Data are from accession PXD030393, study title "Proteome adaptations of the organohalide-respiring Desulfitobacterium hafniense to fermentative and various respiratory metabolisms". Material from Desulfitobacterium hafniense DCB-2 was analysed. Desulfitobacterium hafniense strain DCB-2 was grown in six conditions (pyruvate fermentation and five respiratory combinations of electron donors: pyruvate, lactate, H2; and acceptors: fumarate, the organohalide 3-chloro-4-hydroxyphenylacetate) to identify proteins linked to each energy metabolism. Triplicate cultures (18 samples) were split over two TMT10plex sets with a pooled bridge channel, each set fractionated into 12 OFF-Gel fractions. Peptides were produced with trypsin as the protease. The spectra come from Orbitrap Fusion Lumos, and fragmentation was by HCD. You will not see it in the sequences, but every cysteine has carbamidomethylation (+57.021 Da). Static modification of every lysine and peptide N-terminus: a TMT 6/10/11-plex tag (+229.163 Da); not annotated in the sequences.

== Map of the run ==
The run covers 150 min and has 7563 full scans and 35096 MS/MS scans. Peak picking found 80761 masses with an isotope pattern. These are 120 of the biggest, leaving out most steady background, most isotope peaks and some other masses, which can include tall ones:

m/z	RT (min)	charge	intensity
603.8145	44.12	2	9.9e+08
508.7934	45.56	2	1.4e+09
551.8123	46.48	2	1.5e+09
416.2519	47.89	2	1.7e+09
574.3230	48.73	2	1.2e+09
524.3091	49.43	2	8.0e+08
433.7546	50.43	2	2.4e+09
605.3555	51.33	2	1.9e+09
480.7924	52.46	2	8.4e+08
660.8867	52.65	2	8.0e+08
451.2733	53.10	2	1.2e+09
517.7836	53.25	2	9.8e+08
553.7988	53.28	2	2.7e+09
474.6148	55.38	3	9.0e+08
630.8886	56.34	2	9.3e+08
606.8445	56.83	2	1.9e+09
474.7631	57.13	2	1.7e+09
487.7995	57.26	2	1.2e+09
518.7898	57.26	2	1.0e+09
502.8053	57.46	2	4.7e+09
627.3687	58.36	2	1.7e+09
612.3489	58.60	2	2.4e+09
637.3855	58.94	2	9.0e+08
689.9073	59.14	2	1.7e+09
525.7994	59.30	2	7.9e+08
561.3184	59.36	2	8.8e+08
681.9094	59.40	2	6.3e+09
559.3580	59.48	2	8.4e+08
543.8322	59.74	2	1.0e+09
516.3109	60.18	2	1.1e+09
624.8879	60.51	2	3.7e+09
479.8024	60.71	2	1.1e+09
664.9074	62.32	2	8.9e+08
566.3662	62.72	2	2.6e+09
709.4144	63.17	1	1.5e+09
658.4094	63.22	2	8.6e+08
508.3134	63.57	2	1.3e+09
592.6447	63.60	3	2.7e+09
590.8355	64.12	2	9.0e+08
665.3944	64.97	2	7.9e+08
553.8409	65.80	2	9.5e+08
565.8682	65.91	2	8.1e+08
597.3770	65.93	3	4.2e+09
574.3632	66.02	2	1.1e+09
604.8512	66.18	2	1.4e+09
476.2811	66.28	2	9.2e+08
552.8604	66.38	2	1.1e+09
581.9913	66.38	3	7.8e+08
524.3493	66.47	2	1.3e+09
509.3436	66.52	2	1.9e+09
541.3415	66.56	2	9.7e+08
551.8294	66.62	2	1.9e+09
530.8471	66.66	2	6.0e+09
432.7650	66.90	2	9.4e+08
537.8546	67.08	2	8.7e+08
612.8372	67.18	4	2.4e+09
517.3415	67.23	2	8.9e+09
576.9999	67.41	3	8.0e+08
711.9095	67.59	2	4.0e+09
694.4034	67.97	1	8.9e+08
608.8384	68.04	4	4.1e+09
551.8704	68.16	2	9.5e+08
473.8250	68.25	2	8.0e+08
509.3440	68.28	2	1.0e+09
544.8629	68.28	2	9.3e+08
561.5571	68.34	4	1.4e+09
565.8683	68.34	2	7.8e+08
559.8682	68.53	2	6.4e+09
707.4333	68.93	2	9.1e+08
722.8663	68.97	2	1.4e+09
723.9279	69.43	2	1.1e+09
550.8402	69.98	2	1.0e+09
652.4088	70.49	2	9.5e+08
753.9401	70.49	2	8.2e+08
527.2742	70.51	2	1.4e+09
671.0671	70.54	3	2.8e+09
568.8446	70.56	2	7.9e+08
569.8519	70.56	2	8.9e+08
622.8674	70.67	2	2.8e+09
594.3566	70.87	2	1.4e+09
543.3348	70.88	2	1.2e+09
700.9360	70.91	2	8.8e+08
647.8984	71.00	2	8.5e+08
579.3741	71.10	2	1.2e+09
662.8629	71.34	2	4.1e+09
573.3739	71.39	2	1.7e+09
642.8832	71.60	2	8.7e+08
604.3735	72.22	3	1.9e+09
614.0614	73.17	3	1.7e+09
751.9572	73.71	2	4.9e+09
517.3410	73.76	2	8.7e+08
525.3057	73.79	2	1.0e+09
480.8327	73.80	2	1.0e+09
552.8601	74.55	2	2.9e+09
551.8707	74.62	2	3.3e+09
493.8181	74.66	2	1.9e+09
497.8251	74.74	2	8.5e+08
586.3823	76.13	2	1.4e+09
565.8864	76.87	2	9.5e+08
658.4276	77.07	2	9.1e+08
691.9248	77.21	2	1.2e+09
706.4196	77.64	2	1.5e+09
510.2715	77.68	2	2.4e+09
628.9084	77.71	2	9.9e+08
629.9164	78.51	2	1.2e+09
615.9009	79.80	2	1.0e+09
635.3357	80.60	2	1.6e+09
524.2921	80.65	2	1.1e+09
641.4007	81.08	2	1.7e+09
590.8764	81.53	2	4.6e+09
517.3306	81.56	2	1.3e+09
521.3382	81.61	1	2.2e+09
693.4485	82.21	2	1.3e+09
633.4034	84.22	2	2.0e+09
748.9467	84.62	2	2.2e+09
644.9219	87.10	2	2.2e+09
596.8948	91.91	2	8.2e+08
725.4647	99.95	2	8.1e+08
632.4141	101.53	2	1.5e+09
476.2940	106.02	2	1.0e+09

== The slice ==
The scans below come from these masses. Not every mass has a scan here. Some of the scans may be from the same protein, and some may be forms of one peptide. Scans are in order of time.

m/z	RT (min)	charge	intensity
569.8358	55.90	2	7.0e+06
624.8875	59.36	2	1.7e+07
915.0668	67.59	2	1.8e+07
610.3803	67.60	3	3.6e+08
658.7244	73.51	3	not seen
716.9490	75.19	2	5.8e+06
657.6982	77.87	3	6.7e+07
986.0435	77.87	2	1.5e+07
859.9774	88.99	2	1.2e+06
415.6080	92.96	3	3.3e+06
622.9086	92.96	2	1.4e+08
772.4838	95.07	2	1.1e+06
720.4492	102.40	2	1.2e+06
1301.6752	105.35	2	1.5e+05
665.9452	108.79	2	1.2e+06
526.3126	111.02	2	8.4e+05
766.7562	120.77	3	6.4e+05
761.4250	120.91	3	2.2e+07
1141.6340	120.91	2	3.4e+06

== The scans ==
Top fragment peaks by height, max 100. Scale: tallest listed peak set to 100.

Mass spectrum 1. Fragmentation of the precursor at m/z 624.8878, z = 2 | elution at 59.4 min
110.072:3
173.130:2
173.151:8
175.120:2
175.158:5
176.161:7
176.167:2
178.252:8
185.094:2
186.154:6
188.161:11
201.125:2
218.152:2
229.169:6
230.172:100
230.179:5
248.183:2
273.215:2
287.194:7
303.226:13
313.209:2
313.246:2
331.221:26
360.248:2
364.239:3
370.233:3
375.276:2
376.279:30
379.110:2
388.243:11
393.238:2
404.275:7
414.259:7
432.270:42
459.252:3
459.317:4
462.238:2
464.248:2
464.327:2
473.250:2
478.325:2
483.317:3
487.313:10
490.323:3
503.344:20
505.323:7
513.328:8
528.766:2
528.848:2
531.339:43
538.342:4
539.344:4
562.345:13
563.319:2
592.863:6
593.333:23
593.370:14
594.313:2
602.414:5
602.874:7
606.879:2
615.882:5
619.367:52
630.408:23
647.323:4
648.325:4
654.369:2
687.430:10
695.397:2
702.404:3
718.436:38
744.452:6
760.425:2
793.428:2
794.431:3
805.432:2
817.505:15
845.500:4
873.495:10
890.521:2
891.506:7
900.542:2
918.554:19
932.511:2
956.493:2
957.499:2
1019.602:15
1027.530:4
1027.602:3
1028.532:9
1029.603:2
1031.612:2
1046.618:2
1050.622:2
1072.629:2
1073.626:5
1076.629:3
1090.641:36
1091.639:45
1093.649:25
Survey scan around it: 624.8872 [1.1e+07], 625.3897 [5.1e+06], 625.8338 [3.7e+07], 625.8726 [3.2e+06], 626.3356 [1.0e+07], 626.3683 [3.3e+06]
Proposed sequence: TTVVGGEK
Estimated confidence: 99%
From: N-acetylmuramoyl-L-alanine amidase (Dhaf_4484, B8FWI7)
Ions assigned:
internal-TV-CO 173.130
internal-TV 201.125
cleaved tag 230.172
a1+ 303.226
b1+ 331.221
y1+ 376.279
a2+ 404.275
b2-H2O+ 414.259
b2+ 432.270
y2-H2O+ 487.313
a3+ 503.344
y2+ 505.323
b3-H2O+ 513.328
b3+ 531.339
y3+ 562.345
a4+ 602.414
precursor-H2O++ 615.882
y4+ 619.367
b4+ 630.408
b5+ 687.430
y5+ 718.436
b6+ 744.452
y6+ 817.505
a7+ 845.500
b7+ 873.495
y7-H2O+ 900.542
y7+ 918.554

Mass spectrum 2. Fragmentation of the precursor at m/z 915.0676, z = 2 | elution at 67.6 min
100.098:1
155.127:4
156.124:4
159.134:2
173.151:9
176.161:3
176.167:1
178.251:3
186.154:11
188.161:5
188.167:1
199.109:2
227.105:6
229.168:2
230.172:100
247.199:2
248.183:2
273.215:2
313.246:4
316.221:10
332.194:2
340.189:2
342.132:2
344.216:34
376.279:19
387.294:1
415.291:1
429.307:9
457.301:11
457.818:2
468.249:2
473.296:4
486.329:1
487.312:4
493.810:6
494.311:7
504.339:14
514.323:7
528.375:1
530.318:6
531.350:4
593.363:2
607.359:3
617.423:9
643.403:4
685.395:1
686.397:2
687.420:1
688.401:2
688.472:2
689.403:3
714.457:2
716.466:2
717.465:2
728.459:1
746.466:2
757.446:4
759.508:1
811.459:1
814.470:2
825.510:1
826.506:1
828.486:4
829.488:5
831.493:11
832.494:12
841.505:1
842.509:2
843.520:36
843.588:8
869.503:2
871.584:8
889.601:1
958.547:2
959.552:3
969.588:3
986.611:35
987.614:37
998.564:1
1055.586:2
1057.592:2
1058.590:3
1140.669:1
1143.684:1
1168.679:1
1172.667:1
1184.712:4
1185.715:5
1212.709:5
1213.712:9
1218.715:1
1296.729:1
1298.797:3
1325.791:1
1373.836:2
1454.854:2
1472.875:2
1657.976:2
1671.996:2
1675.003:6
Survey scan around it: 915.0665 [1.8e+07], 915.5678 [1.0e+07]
Proposed sequence: NLGKDPEIQK
Estimated confidence: 99%
From: [methyl-Co(III) glycine betaine-specific corrinoid protein]--tetrahydrofolate methyltransferase (mtgA, Q24SP6)
Ions assigned:
cleaved tag 230.172
a1+ 316.221
internal-PEI 340.189
internal-DPE 342.132
b1+ 344.216
y1+ 376.279
a2+ 429.307
b2+ 457.301
internal-PEIQ 468.249
a3+ 486.329
y2-NH3+ 487.312
b5++ 493.810
b5++ iso1 494.311
y2+ 504.339
b3+ 514.323
internal-LGK 528.375
internal-GKD 530.318
y3+ 617.423
internal-LGKD 643.403
y4-H2O+ 728.459
y4+ 746.466
y5-H2O+ 825.510
y5+ 843.520
a4+ 843.588
b4+ 871.584
y6+ 958.547
y6+ iso1 959.552
b5-NH3+ 969.588
b5+ 986.611
b5+ iso1 987.614
a7+ 1184.712
a7+ iso1 1185.715
b7+ 1212.709
b8+ 1325.791

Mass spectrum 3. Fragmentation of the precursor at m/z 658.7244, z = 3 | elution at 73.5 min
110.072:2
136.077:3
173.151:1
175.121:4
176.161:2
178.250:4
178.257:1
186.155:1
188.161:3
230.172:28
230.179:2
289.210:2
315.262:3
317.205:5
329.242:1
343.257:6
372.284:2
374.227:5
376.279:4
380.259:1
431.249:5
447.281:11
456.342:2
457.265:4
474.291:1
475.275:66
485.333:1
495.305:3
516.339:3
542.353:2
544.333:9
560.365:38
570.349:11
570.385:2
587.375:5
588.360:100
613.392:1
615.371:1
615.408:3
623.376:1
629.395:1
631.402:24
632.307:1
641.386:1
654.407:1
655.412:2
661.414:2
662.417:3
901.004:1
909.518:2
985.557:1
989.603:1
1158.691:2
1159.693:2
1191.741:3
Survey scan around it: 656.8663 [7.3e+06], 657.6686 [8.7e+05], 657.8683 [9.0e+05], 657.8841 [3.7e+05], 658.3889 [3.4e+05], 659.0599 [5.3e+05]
Proposed sequence: ILNQTADTELNKR
Estimated confidence: 75%
From: Transcriptional regulator, CdaR (Dhaf_2339, B8FTD6), if the peptide is right
Ions assigned:
y1+ 175.121
cleaved tag 230.172
a1+ 315.262
b1+ 343.257
y4++ 380.259
b2+ 456.342
y6++ 495.305
b3+ 570.385
y3-NH3+ 629.395
b7+ 985.557
y6+ 989.603

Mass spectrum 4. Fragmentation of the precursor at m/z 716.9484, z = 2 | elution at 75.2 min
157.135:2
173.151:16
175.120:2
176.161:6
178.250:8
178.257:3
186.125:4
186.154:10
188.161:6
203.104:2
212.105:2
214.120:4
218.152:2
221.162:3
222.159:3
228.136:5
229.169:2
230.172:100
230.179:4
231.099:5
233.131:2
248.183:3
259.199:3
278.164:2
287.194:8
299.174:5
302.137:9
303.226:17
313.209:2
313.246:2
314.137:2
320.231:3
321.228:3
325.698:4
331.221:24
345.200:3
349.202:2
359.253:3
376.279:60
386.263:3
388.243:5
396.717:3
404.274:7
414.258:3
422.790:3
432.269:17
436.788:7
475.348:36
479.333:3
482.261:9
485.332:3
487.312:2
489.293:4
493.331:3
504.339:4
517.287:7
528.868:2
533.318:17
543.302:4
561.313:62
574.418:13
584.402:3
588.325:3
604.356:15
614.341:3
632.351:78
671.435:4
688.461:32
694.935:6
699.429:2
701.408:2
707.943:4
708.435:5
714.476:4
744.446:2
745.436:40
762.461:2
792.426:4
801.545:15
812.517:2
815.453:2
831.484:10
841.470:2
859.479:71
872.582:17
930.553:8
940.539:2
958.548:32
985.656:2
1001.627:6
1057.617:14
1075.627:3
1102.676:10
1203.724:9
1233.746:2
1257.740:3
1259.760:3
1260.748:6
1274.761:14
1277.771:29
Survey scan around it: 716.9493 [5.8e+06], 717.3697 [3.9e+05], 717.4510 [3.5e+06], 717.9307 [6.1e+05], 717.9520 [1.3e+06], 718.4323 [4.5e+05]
Proposed sequence: TTEAINVVK
Estimated confidence: 99%
From: [methyl-Co(III) glycine betaine-specific corrinoid protein]--tetrahydrofolate methyltransferase (mtgA, Q24SP6)
Ions assigned:
internal-NV-CO 186.125
internal-TE-CO 203.104
internal-NV 214.120
internal-IN 228.136
cleaved tag 230.172
internal-TE 231.099
internal-AIN 299.174
internal-TEA 302.137
a1+ 303.226
b1+ 331.221
y1-NH3+ 359.253
y1+ 376.279
a2+ 404.274
b2-H2O+ 414.258
b2+ 432.269
y2+ 475.348
a3+ 533.318
b3-H2O+ 543.302
b3+ 561.313
y3+ 574.418
a4+ 604.356
b4-H2O+ 614.341
b4+ 632.351
y4-NH3+ 671.435
y4+ 688.461
precursor-H2O++ 707.943
precursor-NH3++ 708.435
b5+ 745.436
y5+ 801.545
a6+ 831.484
b6-H2O+ 841.470
b6+ 859.479
y6+ 872.582
a7+ 930.553
b7-H2O+ 940.539
b7+ 958.548
y7+ 1001.627
b8+ 1057.617
y8+ 1102.676

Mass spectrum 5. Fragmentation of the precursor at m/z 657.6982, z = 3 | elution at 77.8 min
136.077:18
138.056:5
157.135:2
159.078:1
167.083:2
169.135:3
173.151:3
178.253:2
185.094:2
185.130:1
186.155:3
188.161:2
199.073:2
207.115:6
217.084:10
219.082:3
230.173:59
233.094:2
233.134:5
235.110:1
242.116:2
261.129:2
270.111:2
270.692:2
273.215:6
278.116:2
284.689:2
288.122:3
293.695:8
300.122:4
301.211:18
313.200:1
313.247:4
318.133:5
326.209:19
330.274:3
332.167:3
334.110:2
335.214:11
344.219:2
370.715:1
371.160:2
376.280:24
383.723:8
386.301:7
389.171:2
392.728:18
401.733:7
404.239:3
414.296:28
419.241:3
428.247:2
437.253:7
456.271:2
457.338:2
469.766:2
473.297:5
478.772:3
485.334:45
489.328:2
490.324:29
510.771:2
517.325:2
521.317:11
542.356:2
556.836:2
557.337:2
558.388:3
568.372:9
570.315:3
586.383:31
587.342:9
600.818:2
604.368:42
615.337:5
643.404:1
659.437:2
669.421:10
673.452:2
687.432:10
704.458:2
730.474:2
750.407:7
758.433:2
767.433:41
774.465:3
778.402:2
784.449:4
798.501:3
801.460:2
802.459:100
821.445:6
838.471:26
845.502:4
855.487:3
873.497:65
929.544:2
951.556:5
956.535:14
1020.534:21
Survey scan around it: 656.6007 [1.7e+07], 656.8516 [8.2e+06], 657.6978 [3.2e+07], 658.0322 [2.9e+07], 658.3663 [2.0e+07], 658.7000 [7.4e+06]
Proposed sequence: AIATTDAM(+15.99)IAYNNK
Estimated confidence: 99%
From: [methyl-Co(III) glycine betaine-specific corrinoid protein]--tetrahydrofolate methyltransferase (mtgA, Q24SP6)
Ions assigned:
imm. Y 136.077
internal-IA-CO 157.135
internal-IA 185.130
internal-TD-H2O 199.073
internal-AY-CO 207.115
internal-TD 217.084
internal-AM(+15.99) 219.082
cleaved tag 230.173
internal-M(+15.99)I-CO 233.134
internal-AY 235.110
internal-M(+15.99)I 261.129
internal-TDA-H2O 270.111
a1+ 273.215
internal-YN 278.116
internal-TDA 288.122
internal-TTD-H2O 300.122
b1+ 301.211
internal-TTD 318.133
internal-AM(+15.99)I 332.167
internal-DAM(+15.99) 334.110
y1+ 376.280
a2+ 386.301
internal-ATTD 389.171
b2+ 414.296
a3+ 457.338
y2-NH3+ 473.297
b3+ 485.334
y2+ 490.324
a4+ 558.388
b4-H2O+ 568.372
b4+ 586.383
y3-NH3+ 587.342
y3+ 604.368
a5+ 659.437
b5-H2O+ 669.421
b5+ 687.432
y4-NH3+ 750.407
y4+ 767.433
a6+ 774.465
b6-H2O+ 784.449
b6+ 802.459
y5-NH3+ 821.445
y5+ 838.471
a7+ 845.502
b7-H2O+ 855.487
b7+ 873.497
y6+ 951.556
b8-CH4SO+ 956.535
b8+ 1020.534

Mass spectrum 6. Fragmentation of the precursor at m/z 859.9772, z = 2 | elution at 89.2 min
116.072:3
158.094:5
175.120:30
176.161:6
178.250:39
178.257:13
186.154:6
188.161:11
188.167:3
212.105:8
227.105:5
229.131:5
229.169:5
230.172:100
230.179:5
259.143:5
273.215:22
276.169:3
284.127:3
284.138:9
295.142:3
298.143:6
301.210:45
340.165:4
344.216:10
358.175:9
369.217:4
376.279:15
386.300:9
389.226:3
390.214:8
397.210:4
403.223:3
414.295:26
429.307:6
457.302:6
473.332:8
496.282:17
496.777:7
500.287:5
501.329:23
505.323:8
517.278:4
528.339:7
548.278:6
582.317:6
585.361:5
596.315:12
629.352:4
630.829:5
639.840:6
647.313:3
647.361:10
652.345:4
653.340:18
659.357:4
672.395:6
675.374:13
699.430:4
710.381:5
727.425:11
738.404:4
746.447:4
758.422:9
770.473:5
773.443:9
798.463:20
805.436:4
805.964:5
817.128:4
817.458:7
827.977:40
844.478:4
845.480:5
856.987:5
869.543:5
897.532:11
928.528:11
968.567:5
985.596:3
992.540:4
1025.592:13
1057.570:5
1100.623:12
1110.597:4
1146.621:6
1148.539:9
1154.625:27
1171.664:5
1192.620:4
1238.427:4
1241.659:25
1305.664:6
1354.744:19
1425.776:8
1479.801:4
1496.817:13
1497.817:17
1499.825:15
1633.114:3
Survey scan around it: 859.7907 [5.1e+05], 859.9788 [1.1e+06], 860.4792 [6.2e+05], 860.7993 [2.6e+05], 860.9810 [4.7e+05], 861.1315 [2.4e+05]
Proposed sequence: AISPEAVAGLTGM(+15.99)TR
Estimated confidence: 99%
From: N-acetylmuramoyl-L-alanine amidase (Dhaf_4484, B8FWI7)
Ions assigned:
y1-NH3+ 158.094
y1+ 175.120
cleaved tag 230.172
y2-NH3+ 259.143
a1+ 273.215
y2+ 276.169
internal-PEA 298.143
b1+ 301.210
a2+ 386.300
internal-PEAV 397.210
b2+ 414.295
a3+ 473.332
b3+ 501.329
y5-CH4SO+ 517.278
a5+ 699.430
b5+ 727.425
y8-CH4SO+ 758.422
a6+ 770.473
b6+ 798.463
precursor-CH4SO++ 827.977
a7+ 869.543
b7+ 897.532
y10-CH4SO+ 928.528
b8+ 968.567
b9+ 1025.592
y11-CH4SO+ 1057.570
y12-CH4SO+ 1154.625
y13-CH4SO+ 1241.659
y13+ 1305.664
y14-CH4SO+ 1354.744
b13-H2O+ 1425.776

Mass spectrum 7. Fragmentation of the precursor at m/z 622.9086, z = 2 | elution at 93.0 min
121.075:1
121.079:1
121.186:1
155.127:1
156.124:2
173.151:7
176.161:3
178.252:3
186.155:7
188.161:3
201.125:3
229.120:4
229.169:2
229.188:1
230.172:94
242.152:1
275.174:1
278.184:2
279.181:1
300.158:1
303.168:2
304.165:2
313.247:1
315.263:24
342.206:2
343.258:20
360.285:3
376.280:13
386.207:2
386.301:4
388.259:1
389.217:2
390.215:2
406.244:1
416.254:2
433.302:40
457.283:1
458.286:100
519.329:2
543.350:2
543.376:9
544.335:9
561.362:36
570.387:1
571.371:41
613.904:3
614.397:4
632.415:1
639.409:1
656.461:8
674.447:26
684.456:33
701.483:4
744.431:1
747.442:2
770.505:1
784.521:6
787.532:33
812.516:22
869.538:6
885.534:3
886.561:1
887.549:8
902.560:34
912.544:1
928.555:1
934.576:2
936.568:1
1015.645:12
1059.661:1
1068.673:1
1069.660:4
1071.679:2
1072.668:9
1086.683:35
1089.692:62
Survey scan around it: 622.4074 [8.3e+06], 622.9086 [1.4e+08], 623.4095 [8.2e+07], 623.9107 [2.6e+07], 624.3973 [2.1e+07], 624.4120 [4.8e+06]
Proposed sequence: IDLLQGK
Estimated confidence: 99%
From: [methyl-Co(III) glycine betaine-specific corrinoid protein]--tetrahydrofolate methyltransferase (mtgA, Q24SP6)
Ions assigned:
internal-DL-CO 201.125
internal-DL 229.120
cleaved tag 230.172
internal-LQ 242.152
a1+ 315.263
internal-DLL 342.206
b1+ 343.258
y1+ 376.280
y2+ 433.302
b2+ 458.286
y3-H2O+ 543.350
a3+ 543.376
y3-NH3+ 544.335
y3+ 561.362
b3+ 571.371
precursor-H2O++ 613.904
precursor-NH3++ 614.397
a4+ 656.461
y4+ 674.447
b4+ 684.456
y5-NH3+ 770.505
a5+ 784.521
y5+ 787.532
b5+ 812.516
b6+ 869.538
y6-NH3+ 885.534
y6+ 902.560

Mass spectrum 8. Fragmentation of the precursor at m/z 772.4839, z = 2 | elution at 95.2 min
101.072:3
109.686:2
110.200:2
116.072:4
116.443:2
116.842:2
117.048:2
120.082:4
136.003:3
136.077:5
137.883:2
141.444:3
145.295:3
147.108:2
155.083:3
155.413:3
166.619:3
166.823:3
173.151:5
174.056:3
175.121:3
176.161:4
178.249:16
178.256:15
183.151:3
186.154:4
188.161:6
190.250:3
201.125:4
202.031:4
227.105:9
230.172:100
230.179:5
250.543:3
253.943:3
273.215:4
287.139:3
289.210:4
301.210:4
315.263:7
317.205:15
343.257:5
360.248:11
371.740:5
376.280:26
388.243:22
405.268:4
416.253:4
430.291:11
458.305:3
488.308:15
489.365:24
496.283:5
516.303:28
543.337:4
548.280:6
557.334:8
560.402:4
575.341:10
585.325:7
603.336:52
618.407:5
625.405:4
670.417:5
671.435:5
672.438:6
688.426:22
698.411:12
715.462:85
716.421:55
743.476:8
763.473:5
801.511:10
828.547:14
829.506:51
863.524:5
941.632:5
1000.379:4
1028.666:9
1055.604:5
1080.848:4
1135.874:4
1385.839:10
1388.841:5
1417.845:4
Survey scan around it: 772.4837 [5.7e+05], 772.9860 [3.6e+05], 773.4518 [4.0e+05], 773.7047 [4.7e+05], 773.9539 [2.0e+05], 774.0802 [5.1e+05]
Proposed sequence: SAQSLLPELK
Estimated confidence: 99%
From: Polynucleotide adenylyltransferase region (Dhaf_2393, B8FTI8)
Ions assigned:
imm. Q 101.072
internal-SL 201.125
internal-PE 227.105
cleaved tag 230.172
internal-AQS 287.139
a1+ 289.210
b1+ 317.205
a2+ 360.248
y1+ 376.280
b2+ 388.243
a3+ 488.308
y2+ 489.365
b3+ 516.303
a4+ 575.341
b4-H2O+ 585.325
b4+ 603.336
y3+ 618.407
a5+ 688.426
b5-H2O+ 698.411
y4+ 715.462
b5+ 716.421
precursor-H2O++ 763.473
a6+ 801.511
y5+ 828.547
b6+ 829.506
y6+ 941.632
y7+ 1028.666
b8+ 1055.604

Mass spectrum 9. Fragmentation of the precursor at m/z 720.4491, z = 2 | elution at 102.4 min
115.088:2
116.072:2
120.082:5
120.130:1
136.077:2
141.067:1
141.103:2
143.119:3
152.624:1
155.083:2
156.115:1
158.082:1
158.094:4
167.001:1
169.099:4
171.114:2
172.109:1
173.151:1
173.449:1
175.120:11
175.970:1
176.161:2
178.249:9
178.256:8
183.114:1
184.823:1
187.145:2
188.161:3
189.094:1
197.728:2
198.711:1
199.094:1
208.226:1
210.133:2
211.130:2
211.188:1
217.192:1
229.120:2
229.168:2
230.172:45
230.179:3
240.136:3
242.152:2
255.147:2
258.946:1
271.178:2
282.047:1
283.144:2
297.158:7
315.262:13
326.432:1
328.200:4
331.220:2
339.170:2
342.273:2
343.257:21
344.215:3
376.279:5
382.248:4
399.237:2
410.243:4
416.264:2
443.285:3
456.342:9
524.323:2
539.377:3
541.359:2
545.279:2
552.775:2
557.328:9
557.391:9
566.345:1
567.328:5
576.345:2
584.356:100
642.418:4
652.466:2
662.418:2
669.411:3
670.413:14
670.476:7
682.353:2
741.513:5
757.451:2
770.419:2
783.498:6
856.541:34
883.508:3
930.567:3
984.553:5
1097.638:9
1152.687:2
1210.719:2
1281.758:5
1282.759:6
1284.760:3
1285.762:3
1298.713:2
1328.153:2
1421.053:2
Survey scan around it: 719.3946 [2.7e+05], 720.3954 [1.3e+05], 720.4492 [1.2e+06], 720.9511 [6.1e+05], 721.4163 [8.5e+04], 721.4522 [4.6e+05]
Proposed sequence: ILTLADPAAGIR
Estimated confidence: 99%
From: Polynucleotide adenylyltransferase region (Dhaf_2393, B8FTI8)
Ions assigned:
internal-PA-CO 141.103
internal-GI-CO 143.119
y1-NH3+ 158.094
internal-PA 169.099
internal-GI 171.114
y1+ 175.120
cleaved tag 230.172
internal-PAA 240.136
internal-AGI 242.152
y2-NH3+ 271.178
internal-PAAG 297.158
a1+ 315.262
y3-NH3+ 328.200
b1+ 343.257
y4-NH3+ 399.237
internal-PAAGI 410.243
y4+ 416.264
b2+ 456.342
b3-H2O+ 539.377
b3+ 557.391
y6-NH3+ 567.328
y6+ 584.356
b4-H2O+ 652.466
b4+ 670.476
y7-NH3+ 682.353
b5+ 741.513
y8+ 770.419
b6+ 856.541
y9+ 883.508
y10+ 984.553
y11+ 1097.638
b10+ 1152.687

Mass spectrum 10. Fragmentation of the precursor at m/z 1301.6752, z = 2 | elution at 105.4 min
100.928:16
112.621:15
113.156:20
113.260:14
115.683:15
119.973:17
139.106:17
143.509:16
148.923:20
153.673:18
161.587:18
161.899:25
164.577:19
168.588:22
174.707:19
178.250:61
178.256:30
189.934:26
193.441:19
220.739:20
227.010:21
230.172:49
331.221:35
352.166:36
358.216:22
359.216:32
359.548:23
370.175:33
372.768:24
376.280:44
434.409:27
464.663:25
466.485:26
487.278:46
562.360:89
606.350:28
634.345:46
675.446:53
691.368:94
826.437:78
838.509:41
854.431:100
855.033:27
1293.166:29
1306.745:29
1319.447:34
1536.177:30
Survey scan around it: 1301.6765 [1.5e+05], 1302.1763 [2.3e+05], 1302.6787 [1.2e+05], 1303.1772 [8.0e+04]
Proposed sequence: EQFGYPGGCAPSNAVYLWK
Estimated confidence: 99%
From: [methyl-Co(III) glycine betaine-specific corrinoid protein]--tetrahydrofolate methyltransferase (mtgA, Q24SP6)
Ions assigned:
cleaved tag 230.172
a1+ 331.221
b1+ 359.216
internal-APSN 370.175
y1+ 376.280
b2+ 487.278
y2+ 562.360
a3+ 606.350
b3+ 634.345
y3+ 675.446
b4+ 691.368
y13++ 826.437
y4+ 838.509
b5+ 854.431
precursor-NH3++ 1293.166
y9+ 1306.745

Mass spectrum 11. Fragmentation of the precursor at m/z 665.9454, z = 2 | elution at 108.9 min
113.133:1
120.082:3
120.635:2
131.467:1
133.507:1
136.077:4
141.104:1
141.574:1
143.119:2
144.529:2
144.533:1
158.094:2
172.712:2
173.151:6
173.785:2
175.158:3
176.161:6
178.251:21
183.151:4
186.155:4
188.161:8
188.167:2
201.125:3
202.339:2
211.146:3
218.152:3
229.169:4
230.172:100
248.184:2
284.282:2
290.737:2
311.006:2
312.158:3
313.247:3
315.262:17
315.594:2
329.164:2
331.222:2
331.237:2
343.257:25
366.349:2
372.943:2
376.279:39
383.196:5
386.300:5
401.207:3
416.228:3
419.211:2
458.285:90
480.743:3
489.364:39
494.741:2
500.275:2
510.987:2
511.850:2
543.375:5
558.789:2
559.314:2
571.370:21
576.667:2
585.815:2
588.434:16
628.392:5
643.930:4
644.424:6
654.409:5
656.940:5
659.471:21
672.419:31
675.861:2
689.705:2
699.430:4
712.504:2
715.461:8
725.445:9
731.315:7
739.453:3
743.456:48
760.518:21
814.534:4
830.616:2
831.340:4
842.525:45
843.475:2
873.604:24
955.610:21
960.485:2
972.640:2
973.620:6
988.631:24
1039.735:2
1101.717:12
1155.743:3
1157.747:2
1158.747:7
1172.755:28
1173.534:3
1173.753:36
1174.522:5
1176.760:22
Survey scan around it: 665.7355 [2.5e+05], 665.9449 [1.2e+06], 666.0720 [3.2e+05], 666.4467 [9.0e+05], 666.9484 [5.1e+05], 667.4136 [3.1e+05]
Proposed sequence: LDLTAVLK
Estimated confidence: 99%
From: Transcriptional regulator, CdaR (Dhaf_2339, B8FTD6)
Ions assigned:
cleaved tag 230.172
a1+ 315.262
b1+ 343.257
y1+ 376.279
internal-DLTA 401.207
b2+ 458.285
y2+ 489.364
a3+ 543.375
b3+ 571.370
y3+ 588.434
a4+ 644.424
b4-H2O+ 654.409
precursor-H2O++ 656.940
y4+ 659.471
b4+ 672.419
a5+ 715.461
b5-H2O+ 725.445
b5+ 743.456
y5+ 760.518
a6+ 814.534
b6+ 842.525
y6+ 873.604
b7+ 955.610
y7+ 988.631

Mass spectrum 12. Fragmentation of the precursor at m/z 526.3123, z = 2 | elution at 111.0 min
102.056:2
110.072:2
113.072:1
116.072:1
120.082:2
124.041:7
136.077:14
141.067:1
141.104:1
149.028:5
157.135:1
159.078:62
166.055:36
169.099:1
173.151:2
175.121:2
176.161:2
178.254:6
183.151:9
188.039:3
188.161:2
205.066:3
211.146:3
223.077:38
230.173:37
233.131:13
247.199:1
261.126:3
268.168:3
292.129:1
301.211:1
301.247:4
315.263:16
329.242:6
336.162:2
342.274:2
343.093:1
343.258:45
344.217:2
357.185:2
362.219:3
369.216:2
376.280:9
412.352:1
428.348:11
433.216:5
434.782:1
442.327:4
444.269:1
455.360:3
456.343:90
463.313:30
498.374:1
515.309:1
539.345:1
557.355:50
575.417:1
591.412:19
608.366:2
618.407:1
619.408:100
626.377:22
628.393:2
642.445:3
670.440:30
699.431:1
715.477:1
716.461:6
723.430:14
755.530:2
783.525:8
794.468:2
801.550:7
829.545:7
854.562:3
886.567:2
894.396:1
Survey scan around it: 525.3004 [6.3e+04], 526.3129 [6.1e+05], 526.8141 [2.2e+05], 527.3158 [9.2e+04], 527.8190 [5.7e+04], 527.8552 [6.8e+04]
Proposed sequence: LLYPLGM(+15.99)
Estimated confidence: 99%
From: Transcriptional regulator, XRE family (Dhaf_4562, B8FWR5)
Ions assigned:
y1-CH4SO+ 102.056
imm. Y 136.077
y2-CH4SO+ 159.078
y1+ 166.055
internal-PL-CO 183.151
y2-H2O+ 205.066
internal-PL 211.146
y2+ 223.077
cleaved tag 230.173
internal-YP-CO 233.131
internal-YP 261.126
internal-PLG 268.168
a1+ 315.263
y3+ 336.162
b1+ 343.258
y4-CH4SO+ 369.216
a2+ 428.348
y4+ 433.216
b2+ 456.343
a3+ 591.412
b3+ 619.408
b4+ 716.461
a5+ 801.550
b5+ 829.545
b6+ 886.567

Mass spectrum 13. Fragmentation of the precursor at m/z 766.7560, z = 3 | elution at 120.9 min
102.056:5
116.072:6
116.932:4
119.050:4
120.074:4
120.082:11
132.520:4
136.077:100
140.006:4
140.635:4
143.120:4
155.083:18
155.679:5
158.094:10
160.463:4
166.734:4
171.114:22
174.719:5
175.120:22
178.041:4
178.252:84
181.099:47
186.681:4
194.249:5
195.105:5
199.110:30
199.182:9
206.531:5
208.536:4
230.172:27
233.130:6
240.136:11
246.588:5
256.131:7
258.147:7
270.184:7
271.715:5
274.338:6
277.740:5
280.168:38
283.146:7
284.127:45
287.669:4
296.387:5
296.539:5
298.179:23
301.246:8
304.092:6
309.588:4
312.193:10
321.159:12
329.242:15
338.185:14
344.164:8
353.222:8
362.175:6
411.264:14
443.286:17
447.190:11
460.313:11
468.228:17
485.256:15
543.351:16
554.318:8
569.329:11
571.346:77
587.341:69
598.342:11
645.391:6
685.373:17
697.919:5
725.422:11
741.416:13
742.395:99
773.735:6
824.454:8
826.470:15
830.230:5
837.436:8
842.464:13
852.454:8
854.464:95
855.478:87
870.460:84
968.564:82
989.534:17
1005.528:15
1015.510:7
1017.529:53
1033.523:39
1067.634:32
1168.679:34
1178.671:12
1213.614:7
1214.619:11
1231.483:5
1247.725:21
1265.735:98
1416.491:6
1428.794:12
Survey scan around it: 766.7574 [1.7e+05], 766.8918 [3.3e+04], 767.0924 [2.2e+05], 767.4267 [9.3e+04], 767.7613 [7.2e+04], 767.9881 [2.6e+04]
Proposed sequence: VGGQP(+15.99)GEYPTVLIGSIFYR
Estimated confidence: 70%
From: [methyl-Co(III) glycine betaine-specific corrinoid protein]--tetrahydrofolate methyltransferase (mtgA, Q24SP6), if the peptide is right
Ions assigned:
imm. E 102.056
imm. F 120.082
imm. Y 136.077
internal-IG-CO 143.120
y1-NH3+ 158.094
internal-IG 171.114
y1+ 175.120
internal-PT-H2O 181.099
internal-PT 199.110
cleaved tag 230.172
internal-IGS-H2O 240.136
internal-IGS 258.147
internal-PTV-H2O 280.168
internal-PTV 298.179
a1+ 301.246
y2-NH3+ 321.159
b1+ 329.242
y2+ 338.185
internal-YPT-H2O 344.164
internal-YPT 362.175
internal-PTVL 411.264
b3+ 443.286
internal-GEYP 447.190
y3-NH3+ 468.228
y3+ 485.256
a4+ 543.351
b4-NH3+ 554.318
b4+ 571.346
y4+ 598.342
y5+ 685.373
b6+ 741.416
y6+ 742.395
a7+ 842.464
b7-H2O+ 852.454
y7+ 855.478
b7+ 870.460
y8+ 968.564
a8+ 1005.528
b8-H2O+ 1015.510
b8+ 1033.523
y9+ 1067.634
y10+ 1168.679
b10-H2O+ 1213.614
y11-H2O+ 1247.725
y11+ 1265.735
y12+ 1428.794

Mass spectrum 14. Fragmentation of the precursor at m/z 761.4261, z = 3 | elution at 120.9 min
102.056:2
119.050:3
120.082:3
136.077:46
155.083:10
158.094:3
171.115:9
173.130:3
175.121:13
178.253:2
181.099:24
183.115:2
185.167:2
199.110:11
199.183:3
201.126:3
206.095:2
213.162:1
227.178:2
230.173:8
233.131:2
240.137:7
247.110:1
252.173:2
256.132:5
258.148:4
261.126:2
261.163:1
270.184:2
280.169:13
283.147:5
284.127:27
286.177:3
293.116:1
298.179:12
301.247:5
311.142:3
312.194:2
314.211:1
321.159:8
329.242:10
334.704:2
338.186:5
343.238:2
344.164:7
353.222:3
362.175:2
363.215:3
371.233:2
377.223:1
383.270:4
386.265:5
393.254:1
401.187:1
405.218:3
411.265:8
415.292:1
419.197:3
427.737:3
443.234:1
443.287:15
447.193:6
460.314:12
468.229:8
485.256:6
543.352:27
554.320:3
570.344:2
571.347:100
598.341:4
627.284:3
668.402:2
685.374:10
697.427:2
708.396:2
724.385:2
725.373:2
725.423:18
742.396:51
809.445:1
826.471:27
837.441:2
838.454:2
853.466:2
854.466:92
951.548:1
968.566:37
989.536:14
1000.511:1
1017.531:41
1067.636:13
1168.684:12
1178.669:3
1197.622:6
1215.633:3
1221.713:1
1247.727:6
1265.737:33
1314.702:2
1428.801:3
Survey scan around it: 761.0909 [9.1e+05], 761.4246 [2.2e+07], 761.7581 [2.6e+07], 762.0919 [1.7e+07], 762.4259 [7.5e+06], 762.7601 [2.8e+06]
Proposed sequence: VGGQPGEYPTVLIGSIFYR
Estimated confidence: 99%
From: [methyl-Co(III) glycine betaine-specific corrinoid protein]--tetrahydrofolate methyltransferase (mtgA, Q24SP6)
Ions assigned:
imm. E 102.056
imm. F 120.082
imm. Y 136.077
internal-PG 155.083
y1-NH3+ 158.094
internal-IG 171.115
internal-TV-CO 173.130
y1+ 175.121
internal-PT-H2O 181.099
internal-TV-H2O 183.115
internal-VL-CO 185.167
internal-PT 199.110
internal-LI-CO 199.183
internal-TV 201.126
internal-VL 213.162
internal-LI 227.178
cleaved tag 230.173
internal-YP-CO 233.131
internal-IGS-H2O 240.137
internal-IGS 258.148
internal-YP 261.126
internal-IF 261.163
internal-PTV-H2O 280.169
internal-FY-CO 283.147
internal-PGE 284.127
internal-EY 293.116
internal-PTV 298.179
a1+ 301.247
internal-FY 311.142
internal-TVL 314.211
y2-NH3+ 321.159
b1+ 329.242
y2+ 338.186
internal-YPT-H2O 344.164
internal-YPT 362.175
internal-LIGS 371.233
internal-VLIG 383.270
b2+ 386.265
internal-GSIF 405.218
internal-PTVL 411.265
a3+ 415.292
b3+ 443.287
internal-PGEY 447.193
y3-NH3+ 468.229
y3+ 485.256
a4+ 543.352
b4-NH3+ 554.320
b4+ 571.347
y4+ 598.341
b5+ 668.402
y5+ 685.374
a6+ 697.427
b6-NH3+ 708.396
y6-H2O+ 724.385
y6-NH3+ 725.373
b6+ 725.423
y6+ 742.396
a7+ 826.471
b7-NH3+ 837.441
y7-NH3+ 838.454
b7+ 854.466
y8-NH3+ 951.548
y8+ 968.566
a8+ 989.536
b8-NH3+ 1000.511
b8+ 1017.531
y9+ 1067.636
y10+ 1168.684
b10-H2O+ 1197.622
b10+ 1215.633
y11-H2O+ 1247.727
y11+ 1265.737
b11+ 1314.702
y12+ 1428.801

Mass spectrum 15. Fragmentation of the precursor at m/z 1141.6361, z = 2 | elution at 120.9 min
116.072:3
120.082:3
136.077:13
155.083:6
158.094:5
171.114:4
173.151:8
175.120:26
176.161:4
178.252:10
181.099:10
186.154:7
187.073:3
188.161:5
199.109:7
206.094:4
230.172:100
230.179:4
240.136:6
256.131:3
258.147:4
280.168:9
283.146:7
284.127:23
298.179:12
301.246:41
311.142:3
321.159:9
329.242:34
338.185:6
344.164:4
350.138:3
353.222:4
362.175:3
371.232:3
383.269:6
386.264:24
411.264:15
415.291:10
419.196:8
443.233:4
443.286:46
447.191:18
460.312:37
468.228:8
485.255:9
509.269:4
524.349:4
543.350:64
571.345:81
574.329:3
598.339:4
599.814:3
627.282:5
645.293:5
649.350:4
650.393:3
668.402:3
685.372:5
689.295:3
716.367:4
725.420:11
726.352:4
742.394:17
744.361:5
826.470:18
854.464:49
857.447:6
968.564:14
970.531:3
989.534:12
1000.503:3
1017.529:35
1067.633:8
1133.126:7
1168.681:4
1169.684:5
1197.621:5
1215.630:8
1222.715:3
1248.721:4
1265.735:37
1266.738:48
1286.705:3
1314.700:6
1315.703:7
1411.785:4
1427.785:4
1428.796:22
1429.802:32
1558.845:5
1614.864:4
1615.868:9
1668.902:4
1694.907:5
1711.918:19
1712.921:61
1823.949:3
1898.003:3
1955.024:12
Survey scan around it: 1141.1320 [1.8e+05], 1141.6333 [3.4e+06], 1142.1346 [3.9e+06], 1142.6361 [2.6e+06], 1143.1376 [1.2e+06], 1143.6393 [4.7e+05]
The same neutral mass as scan 14, in a different charge state and at about the same time. Recurring here: scan 14's y4+, y5+, y6+, y8+, y9+, y10+, y11+ and y12+.
Proposed sequence: VGGQPGEYPTVLIGSIFYR
Estimated confidence: 99%
From: [methyl-Co(III) glycine betaine-specific corrinoid protein]--tetrahydrofolate methyltransferase (mtgA, Q24SP6)
Ions assigned:
imm. F 120.082
imm. Y 136.077
internal-PG 155.083
y1-NH3+ 158.094
internal-IG 171.114
y1+ 175.120
internal-PT-H2O 181.099
internal-GE 187.073
internal-PT 199.109
cleaved tag 230.172
internal-IGS-H2O 240.136
internal-IGS 258.147
internal-PTV-H2O 280.168
internal-FY-CO 283.146
internal-PGE 284.127
internal-PTV 298.179
a1+ 301.246
internal-FY 311.142
y2-NH3+ 321.159
b1+ 329.242
y2+ 338.185
internal-YPT-H2O 344.164
internal-GEY 350.138
internal-YPT 362.175
internal-LIGS 371.232
internal-VLIG 383.269
b2+ 386.264
internal-PTVL 411.264
a3+ 415.291
b3+ 443.286
internal-PGEY 447.191
y3-NH3+ 468.228
y3+ 485.255
internal-PTVLI 524.349
a4+ 543.350
b4+ 571.345
y4+ 598.339
internal-PGEYPT 645.293
b5-H2O+ 650.393
b5+ 668.402
y5+ 685.372
b6+ 725.420
y6+ 742.394
a7+ 826.470
b7+ 854.464
y8+ 968.564
a8+ 989.534
b8-NH3+ 1000.503
b8+ 1017.529
y9+ 1067.633
precursor-NH3++ 1133.126
y10+ 1168.681
y10+ iso1 1169.684
b10-H2O+ 1197.621
b10+ 1215.630
y11+ 1265.735
y11+ iso1 1266.738
a11+ 1286.705
b11+ 1314.700
b11+ iso1 1315.703
y12-NH3+ 1411.785
b12+ 1427.785
y12+ 1428.796
y12+ iso1 1429.802
y14+ 1614.864
y15-NH3+ 1694.907
y15+ 1711.918

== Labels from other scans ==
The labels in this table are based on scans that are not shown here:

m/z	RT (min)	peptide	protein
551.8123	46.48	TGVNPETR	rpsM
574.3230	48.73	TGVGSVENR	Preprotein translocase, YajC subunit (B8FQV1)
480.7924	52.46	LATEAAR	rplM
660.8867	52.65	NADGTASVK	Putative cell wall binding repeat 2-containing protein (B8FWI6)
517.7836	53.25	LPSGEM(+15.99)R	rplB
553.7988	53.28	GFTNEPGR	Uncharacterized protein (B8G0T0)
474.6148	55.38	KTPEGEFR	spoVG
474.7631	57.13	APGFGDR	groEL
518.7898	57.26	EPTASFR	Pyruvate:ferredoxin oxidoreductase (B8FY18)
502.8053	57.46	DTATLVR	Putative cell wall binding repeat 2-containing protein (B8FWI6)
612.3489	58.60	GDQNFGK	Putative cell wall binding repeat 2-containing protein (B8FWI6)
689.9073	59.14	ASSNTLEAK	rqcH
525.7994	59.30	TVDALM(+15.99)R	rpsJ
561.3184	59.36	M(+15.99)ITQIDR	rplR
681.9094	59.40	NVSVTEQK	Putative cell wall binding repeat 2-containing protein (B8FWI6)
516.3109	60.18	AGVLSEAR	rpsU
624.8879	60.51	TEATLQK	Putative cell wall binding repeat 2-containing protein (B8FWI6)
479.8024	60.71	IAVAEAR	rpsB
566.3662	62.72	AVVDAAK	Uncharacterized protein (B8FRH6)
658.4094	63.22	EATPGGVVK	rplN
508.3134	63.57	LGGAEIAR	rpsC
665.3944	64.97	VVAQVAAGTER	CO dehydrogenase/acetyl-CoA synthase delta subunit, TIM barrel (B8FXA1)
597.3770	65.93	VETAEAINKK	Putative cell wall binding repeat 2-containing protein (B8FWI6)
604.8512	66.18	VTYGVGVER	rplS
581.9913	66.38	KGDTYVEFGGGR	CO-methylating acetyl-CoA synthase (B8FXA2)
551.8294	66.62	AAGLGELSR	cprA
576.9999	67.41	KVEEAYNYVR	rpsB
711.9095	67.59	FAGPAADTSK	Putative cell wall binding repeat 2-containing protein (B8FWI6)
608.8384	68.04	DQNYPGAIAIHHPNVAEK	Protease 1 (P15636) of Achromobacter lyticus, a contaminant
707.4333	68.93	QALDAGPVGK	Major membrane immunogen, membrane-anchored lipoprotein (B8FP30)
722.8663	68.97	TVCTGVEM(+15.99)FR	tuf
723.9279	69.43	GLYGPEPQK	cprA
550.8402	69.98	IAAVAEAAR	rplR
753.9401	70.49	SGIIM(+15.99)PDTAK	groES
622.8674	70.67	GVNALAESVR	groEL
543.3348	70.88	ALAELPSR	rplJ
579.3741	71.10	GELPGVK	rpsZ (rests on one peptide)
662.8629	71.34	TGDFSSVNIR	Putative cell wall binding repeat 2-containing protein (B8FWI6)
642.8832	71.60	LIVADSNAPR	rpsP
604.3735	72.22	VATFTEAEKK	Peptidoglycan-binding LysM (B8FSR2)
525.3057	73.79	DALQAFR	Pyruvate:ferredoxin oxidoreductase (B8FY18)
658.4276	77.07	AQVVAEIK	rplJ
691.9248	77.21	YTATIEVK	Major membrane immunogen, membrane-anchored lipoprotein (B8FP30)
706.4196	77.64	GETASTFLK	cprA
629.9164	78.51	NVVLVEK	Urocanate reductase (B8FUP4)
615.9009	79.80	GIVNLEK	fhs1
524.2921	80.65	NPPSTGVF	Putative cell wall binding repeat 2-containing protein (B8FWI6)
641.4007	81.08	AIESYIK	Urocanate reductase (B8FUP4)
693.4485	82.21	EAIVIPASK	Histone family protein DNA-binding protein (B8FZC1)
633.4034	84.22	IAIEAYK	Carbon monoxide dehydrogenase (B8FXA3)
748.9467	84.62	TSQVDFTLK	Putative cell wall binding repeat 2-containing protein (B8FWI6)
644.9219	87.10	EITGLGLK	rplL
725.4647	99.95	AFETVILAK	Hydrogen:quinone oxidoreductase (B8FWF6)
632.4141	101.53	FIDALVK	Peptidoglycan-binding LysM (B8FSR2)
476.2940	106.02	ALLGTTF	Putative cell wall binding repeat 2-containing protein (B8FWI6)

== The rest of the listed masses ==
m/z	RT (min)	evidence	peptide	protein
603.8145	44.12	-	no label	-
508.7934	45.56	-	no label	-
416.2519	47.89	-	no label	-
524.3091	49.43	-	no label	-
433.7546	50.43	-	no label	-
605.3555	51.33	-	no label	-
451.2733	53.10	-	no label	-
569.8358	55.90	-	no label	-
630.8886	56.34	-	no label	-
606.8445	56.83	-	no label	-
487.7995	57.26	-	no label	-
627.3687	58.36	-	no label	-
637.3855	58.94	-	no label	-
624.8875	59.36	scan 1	TTVVGGEK	N-acetylmuramoyl-L-alanine amidase (B8FWI7)
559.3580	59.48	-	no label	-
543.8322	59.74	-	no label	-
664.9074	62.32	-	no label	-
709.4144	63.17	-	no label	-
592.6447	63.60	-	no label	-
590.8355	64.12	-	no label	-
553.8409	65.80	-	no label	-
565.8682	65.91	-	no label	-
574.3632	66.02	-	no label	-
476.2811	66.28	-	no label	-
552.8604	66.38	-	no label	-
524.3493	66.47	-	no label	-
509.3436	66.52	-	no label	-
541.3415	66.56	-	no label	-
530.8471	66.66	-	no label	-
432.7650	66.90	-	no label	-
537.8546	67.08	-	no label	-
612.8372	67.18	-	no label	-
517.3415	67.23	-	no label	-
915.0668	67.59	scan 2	NLGKDPEIQK	mtgA
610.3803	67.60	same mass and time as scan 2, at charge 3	NLGKDPEIQK	mtgA
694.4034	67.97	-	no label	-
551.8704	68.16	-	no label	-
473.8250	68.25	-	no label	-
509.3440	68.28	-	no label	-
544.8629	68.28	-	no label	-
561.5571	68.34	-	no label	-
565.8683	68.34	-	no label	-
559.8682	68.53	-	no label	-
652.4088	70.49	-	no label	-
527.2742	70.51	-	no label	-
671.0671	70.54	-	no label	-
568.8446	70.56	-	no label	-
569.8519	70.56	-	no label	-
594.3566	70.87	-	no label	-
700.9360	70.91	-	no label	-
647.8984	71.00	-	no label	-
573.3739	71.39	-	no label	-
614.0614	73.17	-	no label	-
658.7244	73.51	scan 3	ILNQTADTELNKR (uncertain)	Transcriptional regulator, CdaR (B8FTD6), if the peptide is right
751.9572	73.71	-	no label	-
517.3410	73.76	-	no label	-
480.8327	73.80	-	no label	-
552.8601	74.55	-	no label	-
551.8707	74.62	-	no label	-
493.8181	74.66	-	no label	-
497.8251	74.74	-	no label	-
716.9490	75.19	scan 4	TTEAINVVK	mtgA
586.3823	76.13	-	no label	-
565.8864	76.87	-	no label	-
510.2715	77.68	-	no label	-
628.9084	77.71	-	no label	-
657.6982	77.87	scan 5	AIATTDAM(+15.99)IAYNNK	mtgA
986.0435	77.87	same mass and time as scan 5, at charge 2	AIATTDAM(+15.99)IAYNNK	mtgA
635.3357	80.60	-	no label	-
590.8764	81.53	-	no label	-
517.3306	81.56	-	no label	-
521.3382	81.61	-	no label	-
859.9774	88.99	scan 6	AISPEAVAGLTGM(+15.99)TR	N-acetylmuramoyl-L-alanine amidase (B8FWI7)
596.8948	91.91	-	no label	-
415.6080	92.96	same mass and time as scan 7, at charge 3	IDLLQGK	mtgA
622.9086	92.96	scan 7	IDLLQGK	mtgA
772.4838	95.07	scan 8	SAQSLLPELK	Polynucleotide adenylyltransferase region (B8FTI8)
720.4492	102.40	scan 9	ILTLADPAAGIR	Polynucleotide adenylyltransferase region (B8FTI8)
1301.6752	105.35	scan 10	EQFGYPGGCAPSNAVYLWK	mtgA
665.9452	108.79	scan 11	LDLTAVLK	Transcriptional regulator, CdaR (B8FTD6)
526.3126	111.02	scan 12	LLYPLGM(+15.99)	Transcriptional regulator, XRE family (B8FWR5)
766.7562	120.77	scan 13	VGGQP(+15.99)GEYPTVLIGSIFYR (uncertain)	mtgA, if the peptide is right
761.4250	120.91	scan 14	VGGQPGEYPTVLIGSIFYR	mtgA
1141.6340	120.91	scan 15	VGGQPGEYPTVLIGSIFYR	mtgA

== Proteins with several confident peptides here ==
- Scans 1 and 6: 2 peptides of N-acetylmuramoyl-L-alanine amidase (Dhaf_4484, B8FWI7). These scans cover residues 218-240 of its 543 residues.
- Scans 2, 4, 5, 7, 10, 14 and 15: 6 peptides of [methyl-Co(III) glycine betaine-specific corrinoid protein]--tetrahydrofolate methyltransferase (mtgA, Q24SP6). These scans cover residues 18-36, 115-124, 167-173, 206-233 and 276-289 of its 306 residues. Scan 13 may belong here too.
- Scans 8 and 9: 2 peptides of Polynucleotide adenylyltransferase region (Dhaf_2393, B8FTI8). These scans cover residues 163-172 and 186-197 of its 529 residues.